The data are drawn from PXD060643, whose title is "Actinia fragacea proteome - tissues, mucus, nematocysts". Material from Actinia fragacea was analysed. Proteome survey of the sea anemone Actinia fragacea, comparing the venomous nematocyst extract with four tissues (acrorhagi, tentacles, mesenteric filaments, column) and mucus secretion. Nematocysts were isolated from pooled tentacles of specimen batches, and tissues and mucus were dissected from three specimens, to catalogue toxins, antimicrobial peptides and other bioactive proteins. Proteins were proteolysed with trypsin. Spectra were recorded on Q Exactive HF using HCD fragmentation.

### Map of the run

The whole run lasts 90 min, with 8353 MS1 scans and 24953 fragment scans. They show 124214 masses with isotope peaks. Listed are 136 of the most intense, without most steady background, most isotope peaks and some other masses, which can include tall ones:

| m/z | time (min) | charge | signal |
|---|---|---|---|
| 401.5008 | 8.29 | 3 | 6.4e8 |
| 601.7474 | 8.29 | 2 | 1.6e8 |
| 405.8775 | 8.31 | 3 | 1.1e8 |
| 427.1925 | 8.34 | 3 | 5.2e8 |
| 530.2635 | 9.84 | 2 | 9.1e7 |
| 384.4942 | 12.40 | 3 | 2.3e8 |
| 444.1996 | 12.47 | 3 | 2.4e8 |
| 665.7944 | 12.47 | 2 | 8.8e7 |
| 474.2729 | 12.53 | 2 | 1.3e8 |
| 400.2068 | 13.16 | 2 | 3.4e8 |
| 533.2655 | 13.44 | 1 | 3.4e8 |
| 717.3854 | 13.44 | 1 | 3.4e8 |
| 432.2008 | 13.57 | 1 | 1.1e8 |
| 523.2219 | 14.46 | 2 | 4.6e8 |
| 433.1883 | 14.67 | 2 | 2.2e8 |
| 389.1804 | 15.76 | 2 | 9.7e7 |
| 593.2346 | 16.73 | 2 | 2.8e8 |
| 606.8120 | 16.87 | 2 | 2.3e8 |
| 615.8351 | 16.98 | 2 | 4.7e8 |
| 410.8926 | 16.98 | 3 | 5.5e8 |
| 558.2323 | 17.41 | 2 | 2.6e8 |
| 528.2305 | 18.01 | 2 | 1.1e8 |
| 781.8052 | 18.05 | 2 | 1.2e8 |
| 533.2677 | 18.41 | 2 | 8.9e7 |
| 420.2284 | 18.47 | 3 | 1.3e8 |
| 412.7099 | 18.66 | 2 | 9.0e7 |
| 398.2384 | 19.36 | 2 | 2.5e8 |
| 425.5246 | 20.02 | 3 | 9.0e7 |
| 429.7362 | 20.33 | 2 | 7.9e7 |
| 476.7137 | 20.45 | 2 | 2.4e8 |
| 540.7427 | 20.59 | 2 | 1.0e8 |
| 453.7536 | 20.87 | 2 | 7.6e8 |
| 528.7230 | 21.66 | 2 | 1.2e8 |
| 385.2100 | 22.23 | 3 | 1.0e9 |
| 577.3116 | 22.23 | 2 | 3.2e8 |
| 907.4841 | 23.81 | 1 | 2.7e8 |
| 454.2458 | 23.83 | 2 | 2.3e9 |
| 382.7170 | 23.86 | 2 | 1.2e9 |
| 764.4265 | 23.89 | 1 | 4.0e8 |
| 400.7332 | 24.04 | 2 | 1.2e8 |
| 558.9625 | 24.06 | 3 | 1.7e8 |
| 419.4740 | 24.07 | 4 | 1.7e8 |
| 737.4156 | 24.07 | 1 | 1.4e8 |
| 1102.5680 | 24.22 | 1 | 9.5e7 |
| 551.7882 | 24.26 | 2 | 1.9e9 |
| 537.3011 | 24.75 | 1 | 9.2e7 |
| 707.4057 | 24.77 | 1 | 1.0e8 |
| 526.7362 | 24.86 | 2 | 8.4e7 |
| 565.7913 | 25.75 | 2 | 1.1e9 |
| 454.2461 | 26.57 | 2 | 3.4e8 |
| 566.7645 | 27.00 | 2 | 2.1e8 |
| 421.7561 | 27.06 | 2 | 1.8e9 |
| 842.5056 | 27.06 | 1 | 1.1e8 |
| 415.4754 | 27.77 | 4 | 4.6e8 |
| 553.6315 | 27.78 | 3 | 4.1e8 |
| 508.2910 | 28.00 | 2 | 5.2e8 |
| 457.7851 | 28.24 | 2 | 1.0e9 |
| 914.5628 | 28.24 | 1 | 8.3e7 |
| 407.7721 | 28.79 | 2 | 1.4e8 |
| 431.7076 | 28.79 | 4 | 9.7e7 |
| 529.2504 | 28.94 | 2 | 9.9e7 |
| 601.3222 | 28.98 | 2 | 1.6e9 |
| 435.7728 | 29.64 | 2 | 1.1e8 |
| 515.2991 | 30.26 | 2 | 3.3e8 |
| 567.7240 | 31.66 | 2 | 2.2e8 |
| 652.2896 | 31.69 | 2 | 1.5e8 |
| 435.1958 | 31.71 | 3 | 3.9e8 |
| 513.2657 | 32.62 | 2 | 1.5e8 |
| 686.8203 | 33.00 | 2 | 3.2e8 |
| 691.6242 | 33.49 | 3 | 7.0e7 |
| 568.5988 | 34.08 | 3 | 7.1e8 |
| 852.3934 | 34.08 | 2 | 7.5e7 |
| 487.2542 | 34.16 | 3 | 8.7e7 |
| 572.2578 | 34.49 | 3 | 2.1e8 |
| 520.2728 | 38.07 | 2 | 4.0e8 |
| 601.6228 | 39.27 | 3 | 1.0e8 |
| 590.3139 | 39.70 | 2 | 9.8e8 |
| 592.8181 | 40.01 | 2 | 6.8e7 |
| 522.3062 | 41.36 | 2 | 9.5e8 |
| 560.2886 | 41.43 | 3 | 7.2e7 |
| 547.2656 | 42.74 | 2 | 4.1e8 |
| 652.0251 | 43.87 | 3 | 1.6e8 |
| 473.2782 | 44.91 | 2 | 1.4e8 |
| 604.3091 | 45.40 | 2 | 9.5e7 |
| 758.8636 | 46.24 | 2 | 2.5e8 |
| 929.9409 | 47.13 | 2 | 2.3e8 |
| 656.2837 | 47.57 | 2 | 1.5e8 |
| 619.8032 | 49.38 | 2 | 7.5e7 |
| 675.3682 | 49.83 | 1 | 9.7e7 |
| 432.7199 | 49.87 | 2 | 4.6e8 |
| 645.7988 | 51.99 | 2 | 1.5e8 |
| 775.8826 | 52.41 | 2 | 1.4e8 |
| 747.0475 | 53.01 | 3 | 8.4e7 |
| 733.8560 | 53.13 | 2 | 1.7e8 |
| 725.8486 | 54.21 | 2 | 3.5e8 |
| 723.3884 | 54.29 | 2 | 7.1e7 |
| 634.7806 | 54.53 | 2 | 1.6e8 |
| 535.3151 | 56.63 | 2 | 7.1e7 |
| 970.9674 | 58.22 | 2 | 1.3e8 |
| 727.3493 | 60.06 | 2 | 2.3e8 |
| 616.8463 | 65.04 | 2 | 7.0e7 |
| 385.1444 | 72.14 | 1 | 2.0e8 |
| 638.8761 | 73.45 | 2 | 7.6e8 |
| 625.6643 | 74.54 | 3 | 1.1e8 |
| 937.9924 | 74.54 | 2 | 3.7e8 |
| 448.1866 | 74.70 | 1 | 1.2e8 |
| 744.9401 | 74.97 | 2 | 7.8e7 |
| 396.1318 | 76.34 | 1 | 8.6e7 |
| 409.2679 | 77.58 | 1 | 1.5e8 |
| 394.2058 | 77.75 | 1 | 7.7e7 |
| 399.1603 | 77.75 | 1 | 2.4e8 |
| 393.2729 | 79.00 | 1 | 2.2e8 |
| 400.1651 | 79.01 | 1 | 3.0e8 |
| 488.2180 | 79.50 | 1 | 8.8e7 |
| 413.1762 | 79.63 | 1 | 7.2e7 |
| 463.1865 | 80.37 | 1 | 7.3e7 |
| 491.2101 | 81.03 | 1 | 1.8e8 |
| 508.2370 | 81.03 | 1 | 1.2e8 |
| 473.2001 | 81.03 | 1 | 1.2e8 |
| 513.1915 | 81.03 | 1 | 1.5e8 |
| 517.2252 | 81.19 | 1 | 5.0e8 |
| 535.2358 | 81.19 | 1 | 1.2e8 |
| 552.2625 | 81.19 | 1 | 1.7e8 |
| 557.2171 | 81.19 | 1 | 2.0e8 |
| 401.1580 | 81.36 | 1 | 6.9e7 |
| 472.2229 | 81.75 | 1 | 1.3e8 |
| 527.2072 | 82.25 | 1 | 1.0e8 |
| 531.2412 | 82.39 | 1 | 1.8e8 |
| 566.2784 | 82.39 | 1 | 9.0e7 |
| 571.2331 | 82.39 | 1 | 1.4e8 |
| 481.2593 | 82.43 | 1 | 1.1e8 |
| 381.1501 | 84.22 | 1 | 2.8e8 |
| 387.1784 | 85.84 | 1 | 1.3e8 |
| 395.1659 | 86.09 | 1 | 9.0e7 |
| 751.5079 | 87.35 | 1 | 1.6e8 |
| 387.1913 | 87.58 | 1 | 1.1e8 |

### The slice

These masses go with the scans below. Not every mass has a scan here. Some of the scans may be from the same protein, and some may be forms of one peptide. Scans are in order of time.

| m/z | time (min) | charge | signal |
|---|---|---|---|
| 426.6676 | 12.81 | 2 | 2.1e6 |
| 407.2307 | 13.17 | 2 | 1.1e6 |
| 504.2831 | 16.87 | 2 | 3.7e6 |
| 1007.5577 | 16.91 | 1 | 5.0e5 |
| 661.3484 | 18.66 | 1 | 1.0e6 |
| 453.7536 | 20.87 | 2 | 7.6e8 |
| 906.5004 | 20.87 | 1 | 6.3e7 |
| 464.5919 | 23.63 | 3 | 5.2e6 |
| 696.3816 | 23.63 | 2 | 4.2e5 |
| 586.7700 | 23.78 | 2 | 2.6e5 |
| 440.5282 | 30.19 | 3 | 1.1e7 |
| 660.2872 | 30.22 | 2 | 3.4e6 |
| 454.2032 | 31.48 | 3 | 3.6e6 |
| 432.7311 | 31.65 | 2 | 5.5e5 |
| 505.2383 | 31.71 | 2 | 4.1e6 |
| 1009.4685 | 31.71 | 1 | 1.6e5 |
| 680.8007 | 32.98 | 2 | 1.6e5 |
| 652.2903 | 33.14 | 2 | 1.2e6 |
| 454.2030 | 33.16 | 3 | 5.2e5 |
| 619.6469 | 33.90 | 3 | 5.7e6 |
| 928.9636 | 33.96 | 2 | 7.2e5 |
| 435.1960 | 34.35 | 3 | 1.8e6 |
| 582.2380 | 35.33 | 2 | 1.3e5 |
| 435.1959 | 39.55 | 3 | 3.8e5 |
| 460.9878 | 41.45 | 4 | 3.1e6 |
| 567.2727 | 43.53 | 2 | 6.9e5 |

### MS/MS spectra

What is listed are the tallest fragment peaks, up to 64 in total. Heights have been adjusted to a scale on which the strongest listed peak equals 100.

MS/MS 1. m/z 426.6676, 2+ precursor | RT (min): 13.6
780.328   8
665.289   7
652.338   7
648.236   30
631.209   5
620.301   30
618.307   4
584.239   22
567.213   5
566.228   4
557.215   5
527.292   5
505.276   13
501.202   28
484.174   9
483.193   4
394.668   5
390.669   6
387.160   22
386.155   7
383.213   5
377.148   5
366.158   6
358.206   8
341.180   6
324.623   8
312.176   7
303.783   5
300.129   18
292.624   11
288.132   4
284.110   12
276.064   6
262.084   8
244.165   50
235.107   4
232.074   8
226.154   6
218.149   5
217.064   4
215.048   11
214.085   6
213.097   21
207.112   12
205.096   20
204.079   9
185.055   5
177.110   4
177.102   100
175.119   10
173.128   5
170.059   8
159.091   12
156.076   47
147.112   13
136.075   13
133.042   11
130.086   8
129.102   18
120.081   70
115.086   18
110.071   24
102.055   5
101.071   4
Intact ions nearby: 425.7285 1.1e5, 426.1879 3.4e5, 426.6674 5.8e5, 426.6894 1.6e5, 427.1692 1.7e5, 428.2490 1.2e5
Peptide call: GFM(+15.99)NSSGH
Probability correct: 99%
Source protein: DELTA-actitoxin-Afr1a (B9W5G6, Actinia fragacea)
Peak labels:
177.10  a2+
120.08  immonium F
156.08  y1+
648.24  y6+
501.20  y5+
110.07  immonium H
584.24  y6-CH4SO+
387.16  y4+
213.10  y2+
205.10  b2+
300.13  y3+
292.62  y6-CH4SO++
484.17  y5-NH3+
262.08  int(M(+15.99)N)
324.62  y6++
631.21  y6-NH3+
394.67  precursor-CH4SO++
288.13  b3-CH4SO+
483.19  y5-H2O+

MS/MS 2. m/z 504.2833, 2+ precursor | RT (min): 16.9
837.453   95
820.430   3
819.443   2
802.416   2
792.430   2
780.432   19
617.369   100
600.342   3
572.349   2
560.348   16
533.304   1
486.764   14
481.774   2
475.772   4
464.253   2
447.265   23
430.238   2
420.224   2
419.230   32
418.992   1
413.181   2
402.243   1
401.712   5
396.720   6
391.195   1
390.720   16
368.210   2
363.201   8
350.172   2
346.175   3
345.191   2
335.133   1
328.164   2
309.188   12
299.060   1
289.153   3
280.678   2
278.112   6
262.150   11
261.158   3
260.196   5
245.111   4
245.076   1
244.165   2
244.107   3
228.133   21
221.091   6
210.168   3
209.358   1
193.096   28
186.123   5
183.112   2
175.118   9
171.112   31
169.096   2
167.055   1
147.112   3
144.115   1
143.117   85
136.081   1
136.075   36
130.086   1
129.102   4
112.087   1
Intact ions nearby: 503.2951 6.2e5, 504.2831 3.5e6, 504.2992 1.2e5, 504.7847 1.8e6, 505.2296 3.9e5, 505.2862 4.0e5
Peptide call: GLGYGLK(+57.02)SR
Probability correct: 90%
Source protein: DELTA-actitoxin-Afr1a (B9W5G6, Actinia fragacea)
Peak labels:
617.37  y5+
837.45  y7+
143.12  a2+
136.08  immonium Y
419.23  y7++
171.11  b2+
193.10  int(GY-CO)
447.27  y3+
228.13  b3+
780.43  y6+
390.72  y6++
560.35  y4+
309.19  y5++
262.15  y2+
175.12  y1+
363.20  a4+
221.09  int(GY)
278.11  int(GYG)
475.77  y8++
600.34  y5-NH3+
820.43  y7-NH3+
280.68  y4++
430.24  y3-NH3+
819.44  y7-H2O+
112.09  immonium R-NH3
391.20  b4+

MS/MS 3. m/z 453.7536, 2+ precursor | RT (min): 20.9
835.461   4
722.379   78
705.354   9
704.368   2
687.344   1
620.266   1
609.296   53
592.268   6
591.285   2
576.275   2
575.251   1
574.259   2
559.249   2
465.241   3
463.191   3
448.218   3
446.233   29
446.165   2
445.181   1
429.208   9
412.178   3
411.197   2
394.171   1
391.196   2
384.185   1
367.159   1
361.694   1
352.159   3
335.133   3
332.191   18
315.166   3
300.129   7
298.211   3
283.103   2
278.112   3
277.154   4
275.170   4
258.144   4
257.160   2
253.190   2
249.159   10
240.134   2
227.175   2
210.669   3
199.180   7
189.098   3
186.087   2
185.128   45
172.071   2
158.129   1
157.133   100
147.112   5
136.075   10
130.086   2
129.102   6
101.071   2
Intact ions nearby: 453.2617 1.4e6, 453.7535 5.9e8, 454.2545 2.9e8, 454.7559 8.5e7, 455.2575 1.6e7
Peptide call: ALLYNGQK
Probability correct: 99%
Source protein: DELTA-actitoxin-Afr1a (B9W5G6, Actinia fragacea)
Peak labels:
157.13  a2+
722.38  y6+
609.30  y5+
185.13  b2+
446.23  y4+
332.19  y3+
249.16  int(LY-CO)
136.08  immonium Y
705.35  y6-NH3+
429.21  y4-NH3+
300.13  int(NGQ)
199.18  int(LL-CO)
592.27  y5-NH3+
129.10  y1-H2O+
147.11  y1+
275.17  y2+
835.46  y7+
277.15  int(LY)
258.14  y2-NH3+
335.13  int(YNG)
463.19  int(YNGQ)
278.11  int(YN)
448.22  int(LYNG)
298.21  b3+
315.17  y3-NH3+
257.16  y2-H2O+
101.07  immonium Q
391.20  int(LYN)
227.18  int(LL)
130.09  y1-NH3+
186.09  int(GQ)
172.07  int(NG)
361.69  y6++

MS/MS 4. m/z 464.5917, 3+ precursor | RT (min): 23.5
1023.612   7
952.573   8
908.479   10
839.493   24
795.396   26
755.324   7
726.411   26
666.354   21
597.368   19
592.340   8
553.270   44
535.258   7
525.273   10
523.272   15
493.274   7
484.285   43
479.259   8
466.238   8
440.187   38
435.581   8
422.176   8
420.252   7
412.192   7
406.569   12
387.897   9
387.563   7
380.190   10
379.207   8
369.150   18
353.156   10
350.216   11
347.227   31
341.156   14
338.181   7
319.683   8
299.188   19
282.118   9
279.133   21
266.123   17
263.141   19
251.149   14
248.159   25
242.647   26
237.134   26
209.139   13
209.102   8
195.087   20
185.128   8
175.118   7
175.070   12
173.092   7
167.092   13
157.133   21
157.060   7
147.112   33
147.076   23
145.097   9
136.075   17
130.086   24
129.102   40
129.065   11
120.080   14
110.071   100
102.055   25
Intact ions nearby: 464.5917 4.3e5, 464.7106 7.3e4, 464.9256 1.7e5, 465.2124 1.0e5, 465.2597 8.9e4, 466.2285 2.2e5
Peptide call: SSGHAILEIHVTK
Probability correct: 99%
Source protein: DELTA-actitoxin-Afr1a (B9W5G6, Actinia fragacea)
Peak labels:
110.07  immonium H
553.27  b6+
484.29  y4+
129.10  y1-H2O+
440.19  b5+
147.11  y1+
347.23  y3+
237.13  int(HV)
795.40  b8+
726.41  y6+
242.65  y4++
102.06  immonium E
248.16  y2+
839.49  y7+
130.09  y1-NH3+
147.08  a2+
666.35  b7+
157.13  int(AI-CO)
195.09  int(GH)
299.19  y5++
597.37  y5+
369.15  b4+
266.12  int(GHA)
523.27  b10++
341.16  a4+
251.15  int(IH)
209.14  int(HV-CO)
167.09  int(GH-CO)
175.07  b2+
406.57  y11+++
350.22  int(IHV)
353.16  int(SGHA)
380.19  int(EIH)
525.27  a6+
908.48  b9+
387.90  y10+++ isotope
282.12  int(SGH)
209.10  int(HA)
435.58  y12+++
952.57  y8+
185.13  int(AI)
422.18  b5-H2O+
479.26  int(EIHV)
379.21  int(GHAI)
1023.61  y9+
157.06  b2-H2O+
535.26  b6-H2O+
338.18  int(HVT)
412.19  a5+
493.27  int(LEIH)
420.25  y7++
387.56  y10+++

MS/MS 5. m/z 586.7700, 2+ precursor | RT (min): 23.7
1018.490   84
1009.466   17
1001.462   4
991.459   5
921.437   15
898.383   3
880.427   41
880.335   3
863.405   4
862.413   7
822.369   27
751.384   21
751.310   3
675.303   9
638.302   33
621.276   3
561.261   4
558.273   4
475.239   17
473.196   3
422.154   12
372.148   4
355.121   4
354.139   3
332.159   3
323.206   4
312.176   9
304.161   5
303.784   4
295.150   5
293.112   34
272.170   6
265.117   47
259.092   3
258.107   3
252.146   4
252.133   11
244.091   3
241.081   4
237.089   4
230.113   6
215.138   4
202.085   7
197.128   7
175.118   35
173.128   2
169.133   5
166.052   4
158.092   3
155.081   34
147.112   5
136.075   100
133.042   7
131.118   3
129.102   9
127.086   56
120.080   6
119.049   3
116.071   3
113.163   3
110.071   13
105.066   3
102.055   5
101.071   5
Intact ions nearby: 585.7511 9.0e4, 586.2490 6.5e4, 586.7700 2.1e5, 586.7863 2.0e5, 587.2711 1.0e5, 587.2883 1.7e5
Peptide call: YEELYYHR
Probability correct: 99%
Source protein: DELTA-actitoxin-Afr1a (B9W5G6, Actinia fragacea)
Peak labels:
136.08  immonium Y
265.12  a2+
880.43  y6+
175.12  y1+
293.11  b2+
638.30  y4+
751.38  y5+
1009.47  y7+
475.24  y3+
110.07  immonium H
422.15  b3+
312.18  y2+
862.41  y6-H2O+
102.06  immonium E
295.15  y2-NH3+
991.46  y7-H2O+
241.08  int(EE-H2O)
863.41  y6-NH3+
158.09  y1-NH3+
259.09  int(EE)
621.28  y4-NH3+

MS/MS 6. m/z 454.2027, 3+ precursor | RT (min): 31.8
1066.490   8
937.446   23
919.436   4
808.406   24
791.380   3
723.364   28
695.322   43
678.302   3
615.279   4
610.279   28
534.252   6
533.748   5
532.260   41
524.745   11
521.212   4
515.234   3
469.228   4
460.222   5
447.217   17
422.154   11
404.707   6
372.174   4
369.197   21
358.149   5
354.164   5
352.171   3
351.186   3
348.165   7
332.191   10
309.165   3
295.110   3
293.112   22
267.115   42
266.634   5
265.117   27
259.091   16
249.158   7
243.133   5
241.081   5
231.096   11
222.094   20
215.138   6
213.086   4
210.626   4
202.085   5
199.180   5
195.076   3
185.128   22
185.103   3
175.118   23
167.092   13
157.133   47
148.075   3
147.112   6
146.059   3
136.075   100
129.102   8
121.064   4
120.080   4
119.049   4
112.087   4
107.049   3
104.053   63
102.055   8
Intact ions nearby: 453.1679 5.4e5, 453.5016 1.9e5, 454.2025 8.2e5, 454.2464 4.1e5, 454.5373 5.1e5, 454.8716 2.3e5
Peptide call: MYEELYYH(+57.02)R
Probability correct: 90%
Source protein: DELTA-actitoxin-Afr1a (B9W5G6, Actinia fragacea)
Peak labels:
136.08  immonium Y
104.05  immonium M
695.32  y4+
267.12  a2+
532.26  y3+
265.12  int(YE-CO)
808.41  y5+
175.12  y1+
937.45  y6+
293.11  int(YE)
369.20  y2+
259.09  int(EE)
524.75  y7-H2O++
231.10  int(EE-CO)
422.15  int(YEE)
102.06  immonium E
1066.49  y7+
348.17  y4++
404.71  y5++
215.14  int(EL-CO)
534.25  y7++ isotope
241.08  int(EE-H2O)
358.15  int(YH(+57.02))
354.16  int(EEL-H2O)
460.22  y6-H2O++
266.63  y3++
243.13  int(EL)
533.75  y7++
112.09  immonium R-NH3
469.23  y6++
372.17  int(EEL)
615.28  y8++
521.21  int(YYH(+57.02))
919.44  y6-H2O+
295.11  b2+
352.17  y2-NH3+
515.23  y3-NH3+
791.38  y5-NH3+
351.19  y2-H2O+
185.10  y2++
678.30  y4-NH3+

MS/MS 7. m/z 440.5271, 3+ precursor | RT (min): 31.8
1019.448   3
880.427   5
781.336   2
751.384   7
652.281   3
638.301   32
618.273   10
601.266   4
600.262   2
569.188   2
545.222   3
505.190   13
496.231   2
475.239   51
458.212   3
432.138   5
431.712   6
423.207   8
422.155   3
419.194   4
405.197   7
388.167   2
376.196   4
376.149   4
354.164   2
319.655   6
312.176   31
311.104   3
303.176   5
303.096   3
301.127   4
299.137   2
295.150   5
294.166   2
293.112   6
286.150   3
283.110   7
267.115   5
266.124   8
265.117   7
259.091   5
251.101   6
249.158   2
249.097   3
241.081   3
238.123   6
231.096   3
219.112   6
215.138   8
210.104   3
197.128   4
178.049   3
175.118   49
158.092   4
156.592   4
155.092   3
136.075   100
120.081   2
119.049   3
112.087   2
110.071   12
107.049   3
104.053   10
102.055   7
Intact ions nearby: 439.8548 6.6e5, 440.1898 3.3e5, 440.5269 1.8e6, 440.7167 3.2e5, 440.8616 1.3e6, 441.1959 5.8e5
Compared with scan 5, the neutral mass is about 147.03 Da heavier. The peaks in common include that scan's y1+, y2+, y3+, y4+, y5+ and y6+. Shifted by that mass: that scan's b3+ to 569.19 (b4+ here).
Peptide call: M(+15.99)YEELYYHR
Probability correct: 99%
Source protein: DELTA-actitoxin-Afr1a (B9W5G6, Actinia fragacea)
Peak labels:
136.08  immonium Y
475.24  y3+
175.12  y1+
638.30  y4+
312.18  y2+
505.19  b4-CH4SO+
110.07  immonium H
618.27  b5-CH4SO+
104.05  immonium M
102.06  immonium E
283.11  a2+
751.38  y5+
265.12  int(YE-CO)
293.11  int(YE)
319.66  y4++
431.71  y6-H2O++
238.12  y3++
880.43  y6+
259.09  int(EE)
295.15  y2-NH3+
419.19  precursor-CH4SO+++
376.15  b3-CH4SO+
156.59  y2++
158.09  y1-NH3+
301.13  int(YH)
376.20  y5++
231.10  int(EE-CO)
311.10  b2+
241.08  int(EE-H2O)
458.21  y3-NH3+
422.16  int(YEE)
569.19  b4+
496.23  y7-H2O++
781.34  b6-CH4SO+
112.09  immonium R-NH3
294.17  y2-H2O+

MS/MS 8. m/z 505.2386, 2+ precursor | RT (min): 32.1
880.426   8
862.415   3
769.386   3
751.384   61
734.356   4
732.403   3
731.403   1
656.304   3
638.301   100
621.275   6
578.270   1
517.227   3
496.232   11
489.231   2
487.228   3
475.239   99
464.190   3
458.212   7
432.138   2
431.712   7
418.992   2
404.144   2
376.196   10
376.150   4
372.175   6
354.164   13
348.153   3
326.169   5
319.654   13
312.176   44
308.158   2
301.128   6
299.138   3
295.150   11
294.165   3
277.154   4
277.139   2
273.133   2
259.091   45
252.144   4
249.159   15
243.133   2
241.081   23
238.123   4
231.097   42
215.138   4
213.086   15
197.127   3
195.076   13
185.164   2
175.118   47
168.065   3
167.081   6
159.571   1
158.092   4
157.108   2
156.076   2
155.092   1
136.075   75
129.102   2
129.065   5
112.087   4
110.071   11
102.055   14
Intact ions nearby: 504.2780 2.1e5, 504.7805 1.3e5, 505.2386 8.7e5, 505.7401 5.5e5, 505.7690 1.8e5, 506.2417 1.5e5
Relative to scan 5, the neutral mass is about 163.06 Da lighter. Recurring here: that scan's y1+, y2+, y3+, y4+, y5+ and y6+. Moved by the same mass: that scan's b3+ to 259.09 (b2+ here).
Peptide call: EELYYHR
Probability correct: 99%
Source protein: DELTA-actitoxin-Afr1a (B9W5G6, Actinia fragacea)
Peak labels:
638.30  y4+
475.24  y3+
136.08  immonium Y
751.38  y5+
175.12  y1+
259.09  b2+
312.18  y2+
231.10  a2+
241.08  b2-H2O+
249.16  int(LY-CO)
102.06  a1+
319.65  y4++
354.16  b3-H2O+
110.07  immonium H
496.23  precursor-H2O++
295.15  y2-NH3+
376.20  y5++
880.43  y6+
431.71  y6-H2O++
458.21  y3-NH3+
621.28  y4-NH3+
372.18  b3+
301.13  int(YH)
277.15  int(LY)
734.36  y5-NH3+
215.14  int(EL-CO)
158.09  y1-NH3+
112.09  immonium R-NH3
294.17  y2-H2O+
464.19  int(YYH)
517.23  b4-H2O+
862.42  y6-H2O+
273.13  int(YH-CO)
243.13  int(EL)
157.11  y1-H2O+

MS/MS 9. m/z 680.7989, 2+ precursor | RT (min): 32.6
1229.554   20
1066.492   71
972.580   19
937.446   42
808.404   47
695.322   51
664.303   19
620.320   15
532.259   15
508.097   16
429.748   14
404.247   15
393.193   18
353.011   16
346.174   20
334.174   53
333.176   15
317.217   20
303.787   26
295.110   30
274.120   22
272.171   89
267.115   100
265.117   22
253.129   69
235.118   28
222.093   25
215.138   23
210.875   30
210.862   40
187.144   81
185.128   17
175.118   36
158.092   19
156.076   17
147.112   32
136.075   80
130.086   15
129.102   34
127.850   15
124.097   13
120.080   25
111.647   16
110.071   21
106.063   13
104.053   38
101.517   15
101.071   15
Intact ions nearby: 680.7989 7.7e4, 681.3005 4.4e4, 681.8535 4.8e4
Same neutral mass as scan 6, in a different charge state. Recurring here: that scan's b2+, y1+, y3+, y4+, y5+, y6+ and y7+.
Peptide call: MYEELYYH(+57.02)R
Probability correct: 75%
Source protein: DELTA-actitoxin-Afr1a (B9W5G6, Actinia fragacea), if the peptide is right
Peak labels:
267.12  a2+
136.08  immonium Y
1066.49  y7+
695.32  y4+
808.40  y5+
937.45  y6+
104.05  immonium M
175.12  y1+
295.11  b2+
110.07  immonium H
1229.55  y8+
158.09  y1-NH3+
532.26  y3+

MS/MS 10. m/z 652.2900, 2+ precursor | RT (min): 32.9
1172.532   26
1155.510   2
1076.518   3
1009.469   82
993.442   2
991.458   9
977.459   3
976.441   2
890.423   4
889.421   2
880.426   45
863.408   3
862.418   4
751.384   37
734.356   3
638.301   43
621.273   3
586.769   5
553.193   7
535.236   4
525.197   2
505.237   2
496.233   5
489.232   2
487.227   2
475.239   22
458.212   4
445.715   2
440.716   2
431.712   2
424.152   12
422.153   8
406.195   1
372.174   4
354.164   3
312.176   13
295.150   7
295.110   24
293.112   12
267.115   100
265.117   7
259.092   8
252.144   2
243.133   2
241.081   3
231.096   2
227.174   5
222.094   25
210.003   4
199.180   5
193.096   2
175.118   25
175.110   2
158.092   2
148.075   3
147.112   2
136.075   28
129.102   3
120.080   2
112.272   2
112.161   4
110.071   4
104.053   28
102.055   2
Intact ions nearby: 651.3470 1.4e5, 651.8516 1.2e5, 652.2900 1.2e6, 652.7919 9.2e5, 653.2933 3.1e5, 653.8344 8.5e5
Compared with scan 6, this peptide measures about 57.02 Da lighter. Recurring here: scan 6's b2+ and y1+. Shifted by that mass: scan 6's y2+ to 312.18, y3+ to 475.24, y4+ to 638.30, y5+ to 751.38, y6+ to 880.43.
Peptide call: MYEELYYHR
Probability correct: 99%
Source protein: DELTA-actitoxin-Afr1a (B9W5G6, Actinia fragacea)
Peak labels:
267.12  a2+
1009.47  y7+
880.43  y6+
638.30  y4+
751.38  y5+
136.08  immonium Y
104.05  immonium M
1172.53  y8+
175.12  y1+
295.11  b2+
475.24  y3+
312.18  y2+
293.11  int(YE)
424.15  b3+
991.46  y7-H2O+
259.09  int(EE)
422.15  int(YEE)
265.12  int(YE-CO)
553.19  b4+
295.15  y2-NH3+
586.77  y8++
496.23  y7-H2O++
110.07  immonium H
535.24  int(YEEL)
458.21  y3-NH3+
372.17  int(EEL)
862.42  y6-H2O+
621.27  y4-NH3+
863.41  y6-NH3+
241.08  int(EE-H2O)
734.36  y5-NH3+
354.16  int(EEL-H2O)
243.13  int(EL)
102.06  immonium E
1155.51  y8-NH3+
231.10  int(EE-CO)
158.09  y1-NH3+
431.71  y6-H2O++
525.20  a4+
505.24  y7++
440.72  y6++
406.20  int(ELY)

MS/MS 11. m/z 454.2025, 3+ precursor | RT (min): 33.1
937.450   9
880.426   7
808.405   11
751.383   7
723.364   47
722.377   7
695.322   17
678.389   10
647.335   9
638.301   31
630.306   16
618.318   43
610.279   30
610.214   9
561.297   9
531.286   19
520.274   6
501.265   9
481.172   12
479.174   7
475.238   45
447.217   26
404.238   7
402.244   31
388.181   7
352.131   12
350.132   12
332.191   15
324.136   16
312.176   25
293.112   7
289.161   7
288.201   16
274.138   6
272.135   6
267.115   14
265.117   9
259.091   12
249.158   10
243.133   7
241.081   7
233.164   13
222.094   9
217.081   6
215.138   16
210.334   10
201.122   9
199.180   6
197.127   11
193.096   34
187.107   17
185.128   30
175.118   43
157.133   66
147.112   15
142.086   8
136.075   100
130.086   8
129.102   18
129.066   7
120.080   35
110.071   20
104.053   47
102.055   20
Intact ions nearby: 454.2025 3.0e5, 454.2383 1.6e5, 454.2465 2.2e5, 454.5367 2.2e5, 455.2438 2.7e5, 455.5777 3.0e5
Relative to scan 10, the neutral mass is about 57.02 Da heavier. Shared peaks include scan 10's y1+, y2+, y3+, y4+, y5+ and y6+. Moved by the same mass: scan 10's b2+ to 352.13, b3+ to 481.17, b4+ to 610.21.
Peptide call: M(+57.02)YEELYYHR
Probability correct: 65%
Source protein: DELTA-actitoxin-Afr1a (B9W5G6, Actinia fragacea), if the peptide is right
Peak labels:
136.08  immonium Y
104.05  immonium M
475.24  y3+
175.12  y1+
638.30  y4+
312.18  y2+
102.06  immonium E
110.07  immonium H
324.14  a2+
352.13  b2+
481.17  b3+
610.21  b4+
880.43  y6+
751.38  y5+

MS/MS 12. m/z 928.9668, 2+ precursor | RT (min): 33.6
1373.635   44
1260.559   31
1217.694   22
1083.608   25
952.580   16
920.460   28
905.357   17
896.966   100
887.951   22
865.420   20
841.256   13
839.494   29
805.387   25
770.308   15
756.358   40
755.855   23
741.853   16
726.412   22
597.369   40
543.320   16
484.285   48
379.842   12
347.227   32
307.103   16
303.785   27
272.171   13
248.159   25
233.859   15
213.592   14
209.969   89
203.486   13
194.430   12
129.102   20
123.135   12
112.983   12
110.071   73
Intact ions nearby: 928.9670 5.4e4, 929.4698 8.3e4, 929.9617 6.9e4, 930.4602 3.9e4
Against scan 4, this peptide measures about 465.17 Da heavier. Shared peaks include that scan's y2+, y3+, y4+, y5+, y6+, y7+ and y8+. Shifted by that mass, divided by the ion's charge: scan 4's b5+ to 905.36 (b9+ here), b8+ to 1260.56 (b12+ here), b9+ to 1373.64 (b13+ here), b10++ to 755.86 (b14++ here).
Peptide call: GFM(+15.99)NSSGHAILEIHVTK
Probability correct: 99%
Source protein: DELTA-actitoxin-Afr1a (B9W5G6, Actinia fragacea)
Peak labels:
896.97  precursor-CH4SO++
110.07  immonium H
484.29  y4+
1373.64  b13+
597.37  y5+
756.36  b14++ isotope
347.23  y3+
1260.56  b12+
839.49  y7+
920.46  precursor-NH3++
248.16  y2+
805.39  b15++
755.86  b14++
1217.69  y11+
726.41  y6+
129.10  y1-H2O+
905.36  b9+
952.58  y8+

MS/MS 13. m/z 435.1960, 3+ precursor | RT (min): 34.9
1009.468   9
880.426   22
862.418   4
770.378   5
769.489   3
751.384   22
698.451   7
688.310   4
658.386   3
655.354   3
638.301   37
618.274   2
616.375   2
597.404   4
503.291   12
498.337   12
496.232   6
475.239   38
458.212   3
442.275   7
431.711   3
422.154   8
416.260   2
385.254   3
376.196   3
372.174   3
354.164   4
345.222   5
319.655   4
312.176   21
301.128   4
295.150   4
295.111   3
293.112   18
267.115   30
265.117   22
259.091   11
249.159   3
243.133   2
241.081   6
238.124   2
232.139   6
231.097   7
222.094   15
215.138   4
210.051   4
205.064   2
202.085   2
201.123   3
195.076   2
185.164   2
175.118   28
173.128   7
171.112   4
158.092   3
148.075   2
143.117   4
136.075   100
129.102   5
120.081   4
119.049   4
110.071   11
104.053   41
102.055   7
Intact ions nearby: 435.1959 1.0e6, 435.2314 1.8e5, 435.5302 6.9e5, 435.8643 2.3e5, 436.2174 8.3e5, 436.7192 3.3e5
The same neutral mass as scan 10, in a different charge state, but 2 min later. Recurring here: scan 10's b2+, y1+, y2+, y3+, y4+, y5+, y6+ and y7+.
Peptide call: MYEELYYHR
Probability correct: 99%
Source protein: DELTA-actitoxin-Afr1a (B9W5G6, Actinia fragacea)
Peak labels:
136.08  immonium Y
104.05  immonium M
475.24  y3+
638.30  y4+
267.12  a2+
175.12  y1+
265.12  int(YE-CO)
751.38  y5+
880.43  y6+
312.18  y2+
293.11  int(YE)
259.09  int(EE)
110.07  immonium H
1009.47  y7+
422.15  int(YEE)
102.06  immonium E
231.10  int(EE-CO)
496.23  y7-H2O++
241.08  int(EE-H2O)
354.16  int(EEL-H2O)
319.66  y4++
295.15  y2-NH3+
862.42  y6-H2O+
215.14  int(EL-CO)
301.13  int(YH)
158.09  y1-NH3+
431.71  y6-H2O++
458.21  y3-NH3+
376.20  y5++
372.17  int(EEL)
295.11  b2+
238.12  y3++
243.13  int(EL)

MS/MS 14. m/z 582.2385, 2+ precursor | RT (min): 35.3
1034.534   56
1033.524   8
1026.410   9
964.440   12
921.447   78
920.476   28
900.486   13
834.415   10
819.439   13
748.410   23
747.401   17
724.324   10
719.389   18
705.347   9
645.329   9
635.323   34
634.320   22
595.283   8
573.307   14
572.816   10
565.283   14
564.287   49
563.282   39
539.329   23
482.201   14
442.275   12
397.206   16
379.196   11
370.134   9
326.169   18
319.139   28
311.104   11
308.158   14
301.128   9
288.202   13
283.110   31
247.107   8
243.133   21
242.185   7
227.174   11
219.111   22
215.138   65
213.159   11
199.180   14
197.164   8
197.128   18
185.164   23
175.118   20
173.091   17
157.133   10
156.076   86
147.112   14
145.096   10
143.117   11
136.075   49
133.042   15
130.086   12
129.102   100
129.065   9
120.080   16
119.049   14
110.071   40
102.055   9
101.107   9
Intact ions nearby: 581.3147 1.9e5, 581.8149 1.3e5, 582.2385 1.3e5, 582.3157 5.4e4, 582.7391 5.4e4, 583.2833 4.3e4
Compared with scan 7, this peptide measures about 156.10 Da lighter. The peaks in common include that scan's b2+. Moved by the same mass: that scan's y2+ to 156.08 (y1+ here), y3+ to 319.14 (y2+ here), y4+ to 482.20 (y3+ here), y5+ to 595.28 (y4+ here), y6+ to 724.32 (y5+ here).
Peptide call: M(+15.99)YEELYYH
Probability correct: 90%
Source protein: DELTA-actitoxin-Afr1a (B9W5G6, Actinia fragacea)
Peak labels:
156.08  y1+
136.08  immonium Y
110.07  immonium H
283.11  a2+
319.14  y2+
482.20  y3+
311.10  b2+
724.32  y5+
301.13  y2-H2O+
102.06  immonium E
595.28  y4+
247.11  b2-CH4SO+

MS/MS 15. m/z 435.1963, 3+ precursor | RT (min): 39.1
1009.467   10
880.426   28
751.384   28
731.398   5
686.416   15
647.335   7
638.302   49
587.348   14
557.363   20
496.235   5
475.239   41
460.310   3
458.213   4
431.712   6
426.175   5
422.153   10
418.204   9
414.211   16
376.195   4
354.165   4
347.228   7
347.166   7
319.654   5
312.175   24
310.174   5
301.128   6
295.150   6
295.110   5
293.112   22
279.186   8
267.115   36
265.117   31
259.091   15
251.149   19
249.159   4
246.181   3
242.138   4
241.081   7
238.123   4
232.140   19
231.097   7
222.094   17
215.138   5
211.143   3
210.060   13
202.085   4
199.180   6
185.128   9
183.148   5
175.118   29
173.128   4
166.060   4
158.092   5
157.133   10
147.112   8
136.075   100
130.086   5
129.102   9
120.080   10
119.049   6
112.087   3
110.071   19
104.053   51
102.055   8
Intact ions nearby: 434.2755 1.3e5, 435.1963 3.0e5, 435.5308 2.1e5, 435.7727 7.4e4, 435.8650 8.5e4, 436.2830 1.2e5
The same precursor as scan 13, but 4 min later. The peaks in common include that scan's y3+, y3++, y4+, y4++, y5+, y5++, y6+ and y7+.
Peptide call: MYEELYYHR
Probability correct: 99%
Source protein: DELTA-actitoxin-Afr1a (B9W5G6, Actinia fragacea)
Peak labels:
136.08  immonium Y
104.05  immonium M
638.30  y4+
475.24  y3+
267.12  a2+
265.12  int(YE-CO)
175.12  y1+
880.43  y6+
751.38  y5+
312.18  y2+
293.11  int(YE)
110.07  immonium H
259.09  int(EE)
1009.47  y7+
422.15  int(YEE)
102.06  immonium E
231.10  int(EE-CO)
241.08  int(EE-H2O)
431.71  y6-H2O++
295.15  y2-NH3+
301.13  int(YH)
319.65  y4++
295.11  b2+
158.09  y1-NH3+
496.24  y7-H2O++
458.21  y3-NH3+
376.20  y5++
238.12  y3++
112.09  immonium R-NH3

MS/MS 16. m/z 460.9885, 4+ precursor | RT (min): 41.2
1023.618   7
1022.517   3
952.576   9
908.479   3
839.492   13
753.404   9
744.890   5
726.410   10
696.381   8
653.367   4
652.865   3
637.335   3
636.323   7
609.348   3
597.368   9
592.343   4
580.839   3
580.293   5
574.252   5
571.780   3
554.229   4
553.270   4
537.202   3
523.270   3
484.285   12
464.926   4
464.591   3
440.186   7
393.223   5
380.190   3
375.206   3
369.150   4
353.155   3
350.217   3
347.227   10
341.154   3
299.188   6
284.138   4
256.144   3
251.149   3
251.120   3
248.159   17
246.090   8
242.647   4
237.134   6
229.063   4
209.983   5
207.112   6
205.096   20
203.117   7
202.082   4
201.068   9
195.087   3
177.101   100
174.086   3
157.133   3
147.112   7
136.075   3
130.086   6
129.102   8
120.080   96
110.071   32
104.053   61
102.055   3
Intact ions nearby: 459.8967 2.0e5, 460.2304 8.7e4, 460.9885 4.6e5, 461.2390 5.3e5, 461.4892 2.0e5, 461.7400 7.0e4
Compared with scan 12, this peptide measures about 15.99 Da lighter. The peaks in common include that scan's y2+, y3+, y4+, y5+, y6+, y7+ and y8+.
Peptide call: GFMNSSGHAILEIHVTK
Probability correct: 99%
Source protein: DELTA-actitoxin-Afr1a (B9W5G6, Actinia fragacea)
Peak labels:
177.10  a2+
120.08  immonium F
104.05  immonium M
110.07  immonium H
205.10  b2+
248.16  y2+
839.49  y7+
484.29  y4+
347.23  y3+
726.41  y6+
597.37  y5+
952.58  y8+
753.40  y14++
696.38  y13++
129.10  y1-H2O+
246.09  int(MN)
147.11  y1+
1023.62  y9+
130.09  y1-NH3+
237.13  int(HV)
299.19  y5++
744.89  y14-NH3++
242.65  y4++
369.15  int(SSGH)
202.08  int(NS)
464.93  y13+++ isotope
653.37  y12++ isotope
652.87  y12++
580.84  y10++
609.35  y11++
353.16  int(SGHA)
195.09  int(GH)
102.06  immonium E
350.22  int(IHV)
251.15  int(IH)
464.59  y13+++
380.19  int(EIH)
174.09  int(NS-CO)

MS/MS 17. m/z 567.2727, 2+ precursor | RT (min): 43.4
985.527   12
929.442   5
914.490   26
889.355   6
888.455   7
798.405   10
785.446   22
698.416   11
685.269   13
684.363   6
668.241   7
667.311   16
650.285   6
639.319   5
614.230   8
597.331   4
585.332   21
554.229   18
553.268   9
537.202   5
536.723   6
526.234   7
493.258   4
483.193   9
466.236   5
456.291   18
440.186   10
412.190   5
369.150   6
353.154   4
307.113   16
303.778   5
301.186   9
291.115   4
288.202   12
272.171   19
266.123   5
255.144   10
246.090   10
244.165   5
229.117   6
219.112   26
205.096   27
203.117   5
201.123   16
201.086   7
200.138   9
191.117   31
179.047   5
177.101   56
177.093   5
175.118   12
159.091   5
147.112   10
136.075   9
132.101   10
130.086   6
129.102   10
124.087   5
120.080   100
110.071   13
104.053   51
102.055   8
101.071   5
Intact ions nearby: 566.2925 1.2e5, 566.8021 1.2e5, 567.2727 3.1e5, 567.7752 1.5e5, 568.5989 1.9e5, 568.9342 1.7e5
Peptide call: GFMNSSGHAIL
Probability correct: 85%
Source protein: DELTA-actitoxin-Afr1a (B9W5G6, Actinia fragacea)
Peak labels:
120.08  immonium F
177.10  a2+
104.05  immonium M
205.10  b2+
110.07  immonium H
798.41  y8+
132.10  y1+
684.36  y7+
369.15  int(SSGH)
889.36  b9+
537.20  b5+
929.44  y9+
266.12  int(GHA)
353.15  int(SGHA)
597.33  y6+

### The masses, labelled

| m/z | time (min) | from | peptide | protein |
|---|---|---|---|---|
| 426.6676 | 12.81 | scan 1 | GFM(+15.99)NSSGH | DELTA-actitoxin-Afr1a (B9W5G6) |
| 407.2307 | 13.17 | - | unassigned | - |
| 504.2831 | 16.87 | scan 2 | GLGYGLK(+57.02)SR | DELTA-actitoxin-Afr1a (B9W5G6) |
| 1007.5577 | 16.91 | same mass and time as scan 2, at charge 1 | GLGYGLK(+57.02)SR | DELTA-actitoxin-Afr1a (B9W5G6) |
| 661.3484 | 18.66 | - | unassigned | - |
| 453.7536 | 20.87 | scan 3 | ALLYNGQK | DELTA-actitoxin-Afr1a (B9W5G6) |
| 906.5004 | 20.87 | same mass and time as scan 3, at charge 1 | ALLYNGQK | DELTA-actitoxin-Afr1a (B9W5G6) |
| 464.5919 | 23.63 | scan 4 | SSGHAILEIHVTK | DELTA-actitoxin-Afr1a (B9W5G6) |
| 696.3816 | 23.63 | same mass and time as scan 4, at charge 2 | SSGHAILEIHVTK | DELTA-actitoxin-Afr1a (B9W5G6) |
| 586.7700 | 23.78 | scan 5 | YEELYYHR | DELTA-actitoxin-Afr1a (B9W5G6) |
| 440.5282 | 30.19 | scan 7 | M(+15.99)YEELYYHR | DELTA-actitoxin-Afr1a (B9W5G6) |
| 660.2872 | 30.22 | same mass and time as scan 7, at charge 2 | M(+15.99)YEELYYHR | DELTA-actitoxin-Afr1a (B9W5G6) |
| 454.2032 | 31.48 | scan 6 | MYEELYYH(+57.02)R | DELTA-actitoxin-Afr1a (B9W5G6) |
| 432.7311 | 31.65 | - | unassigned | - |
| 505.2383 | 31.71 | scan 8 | EELYYHR | DELTA-actitoxin-Afr1a (B9W5G6) |
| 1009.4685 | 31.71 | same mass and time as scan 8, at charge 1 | EELYYHR | DELTA-actitoxin-Afr1a (B9W5G6) |
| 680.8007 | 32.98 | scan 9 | MYEELYYH(+57.02)R (uncertain) | DELTA-actitoxin-Afr1a (B9W5G6), if the peptide is right |
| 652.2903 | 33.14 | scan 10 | MYEELYYHR | DELTA-actitoxin-Afr1a (B9W5G6) |
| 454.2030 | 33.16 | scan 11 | M(+57.02)YEELYYHR (uncertain) | DELTA-actitoxin-Afr1a (B9W5G6), if the peptide is right |
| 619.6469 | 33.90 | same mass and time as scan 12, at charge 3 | GFM(+15.99)NSSGHAILEIHVTK | DELTA-actitoxin-Afr1a (B9W5G6) |
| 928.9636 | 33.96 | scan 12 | GFM(+15.99)NSSGHAILEIHVTK | DELTA-actitoxin-Afr1a (B9W5G6) |
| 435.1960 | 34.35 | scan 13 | MYEELYYHR | DELTA-actitoxin-Afr1a (B9W5G6) |
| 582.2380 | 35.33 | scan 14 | M(+15.99)YEELYYH | DELTA-actitoxin-Afr1a (B9W5G6) |
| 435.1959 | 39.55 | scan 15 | MYEELYYHR | DELTA-actitoxin-Afr1a (B9W5G6) |
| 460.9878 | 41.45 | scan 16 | GFMNSSGHAILEIHVTK | DELTA-actitoxin-Afr1a (B9W5G6) |
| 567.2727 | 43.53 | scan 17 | GFMNSSGHAIL | DELTA-actitoxin-Afr1a (B9W5G6) |

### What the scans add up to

- Scans 1, 2, 3, 4, 5, 6, 7, 8, 10, 12, 13, 14, 15, 16 and 17: 10 peptides of DELTA-actitoxin-Afr1a (B9W5G6, Actinia fragacea). These scans cover residues 70-77, 132-140 and 153-178 of its 179 residues. Scans 9 and 11 may belong here too.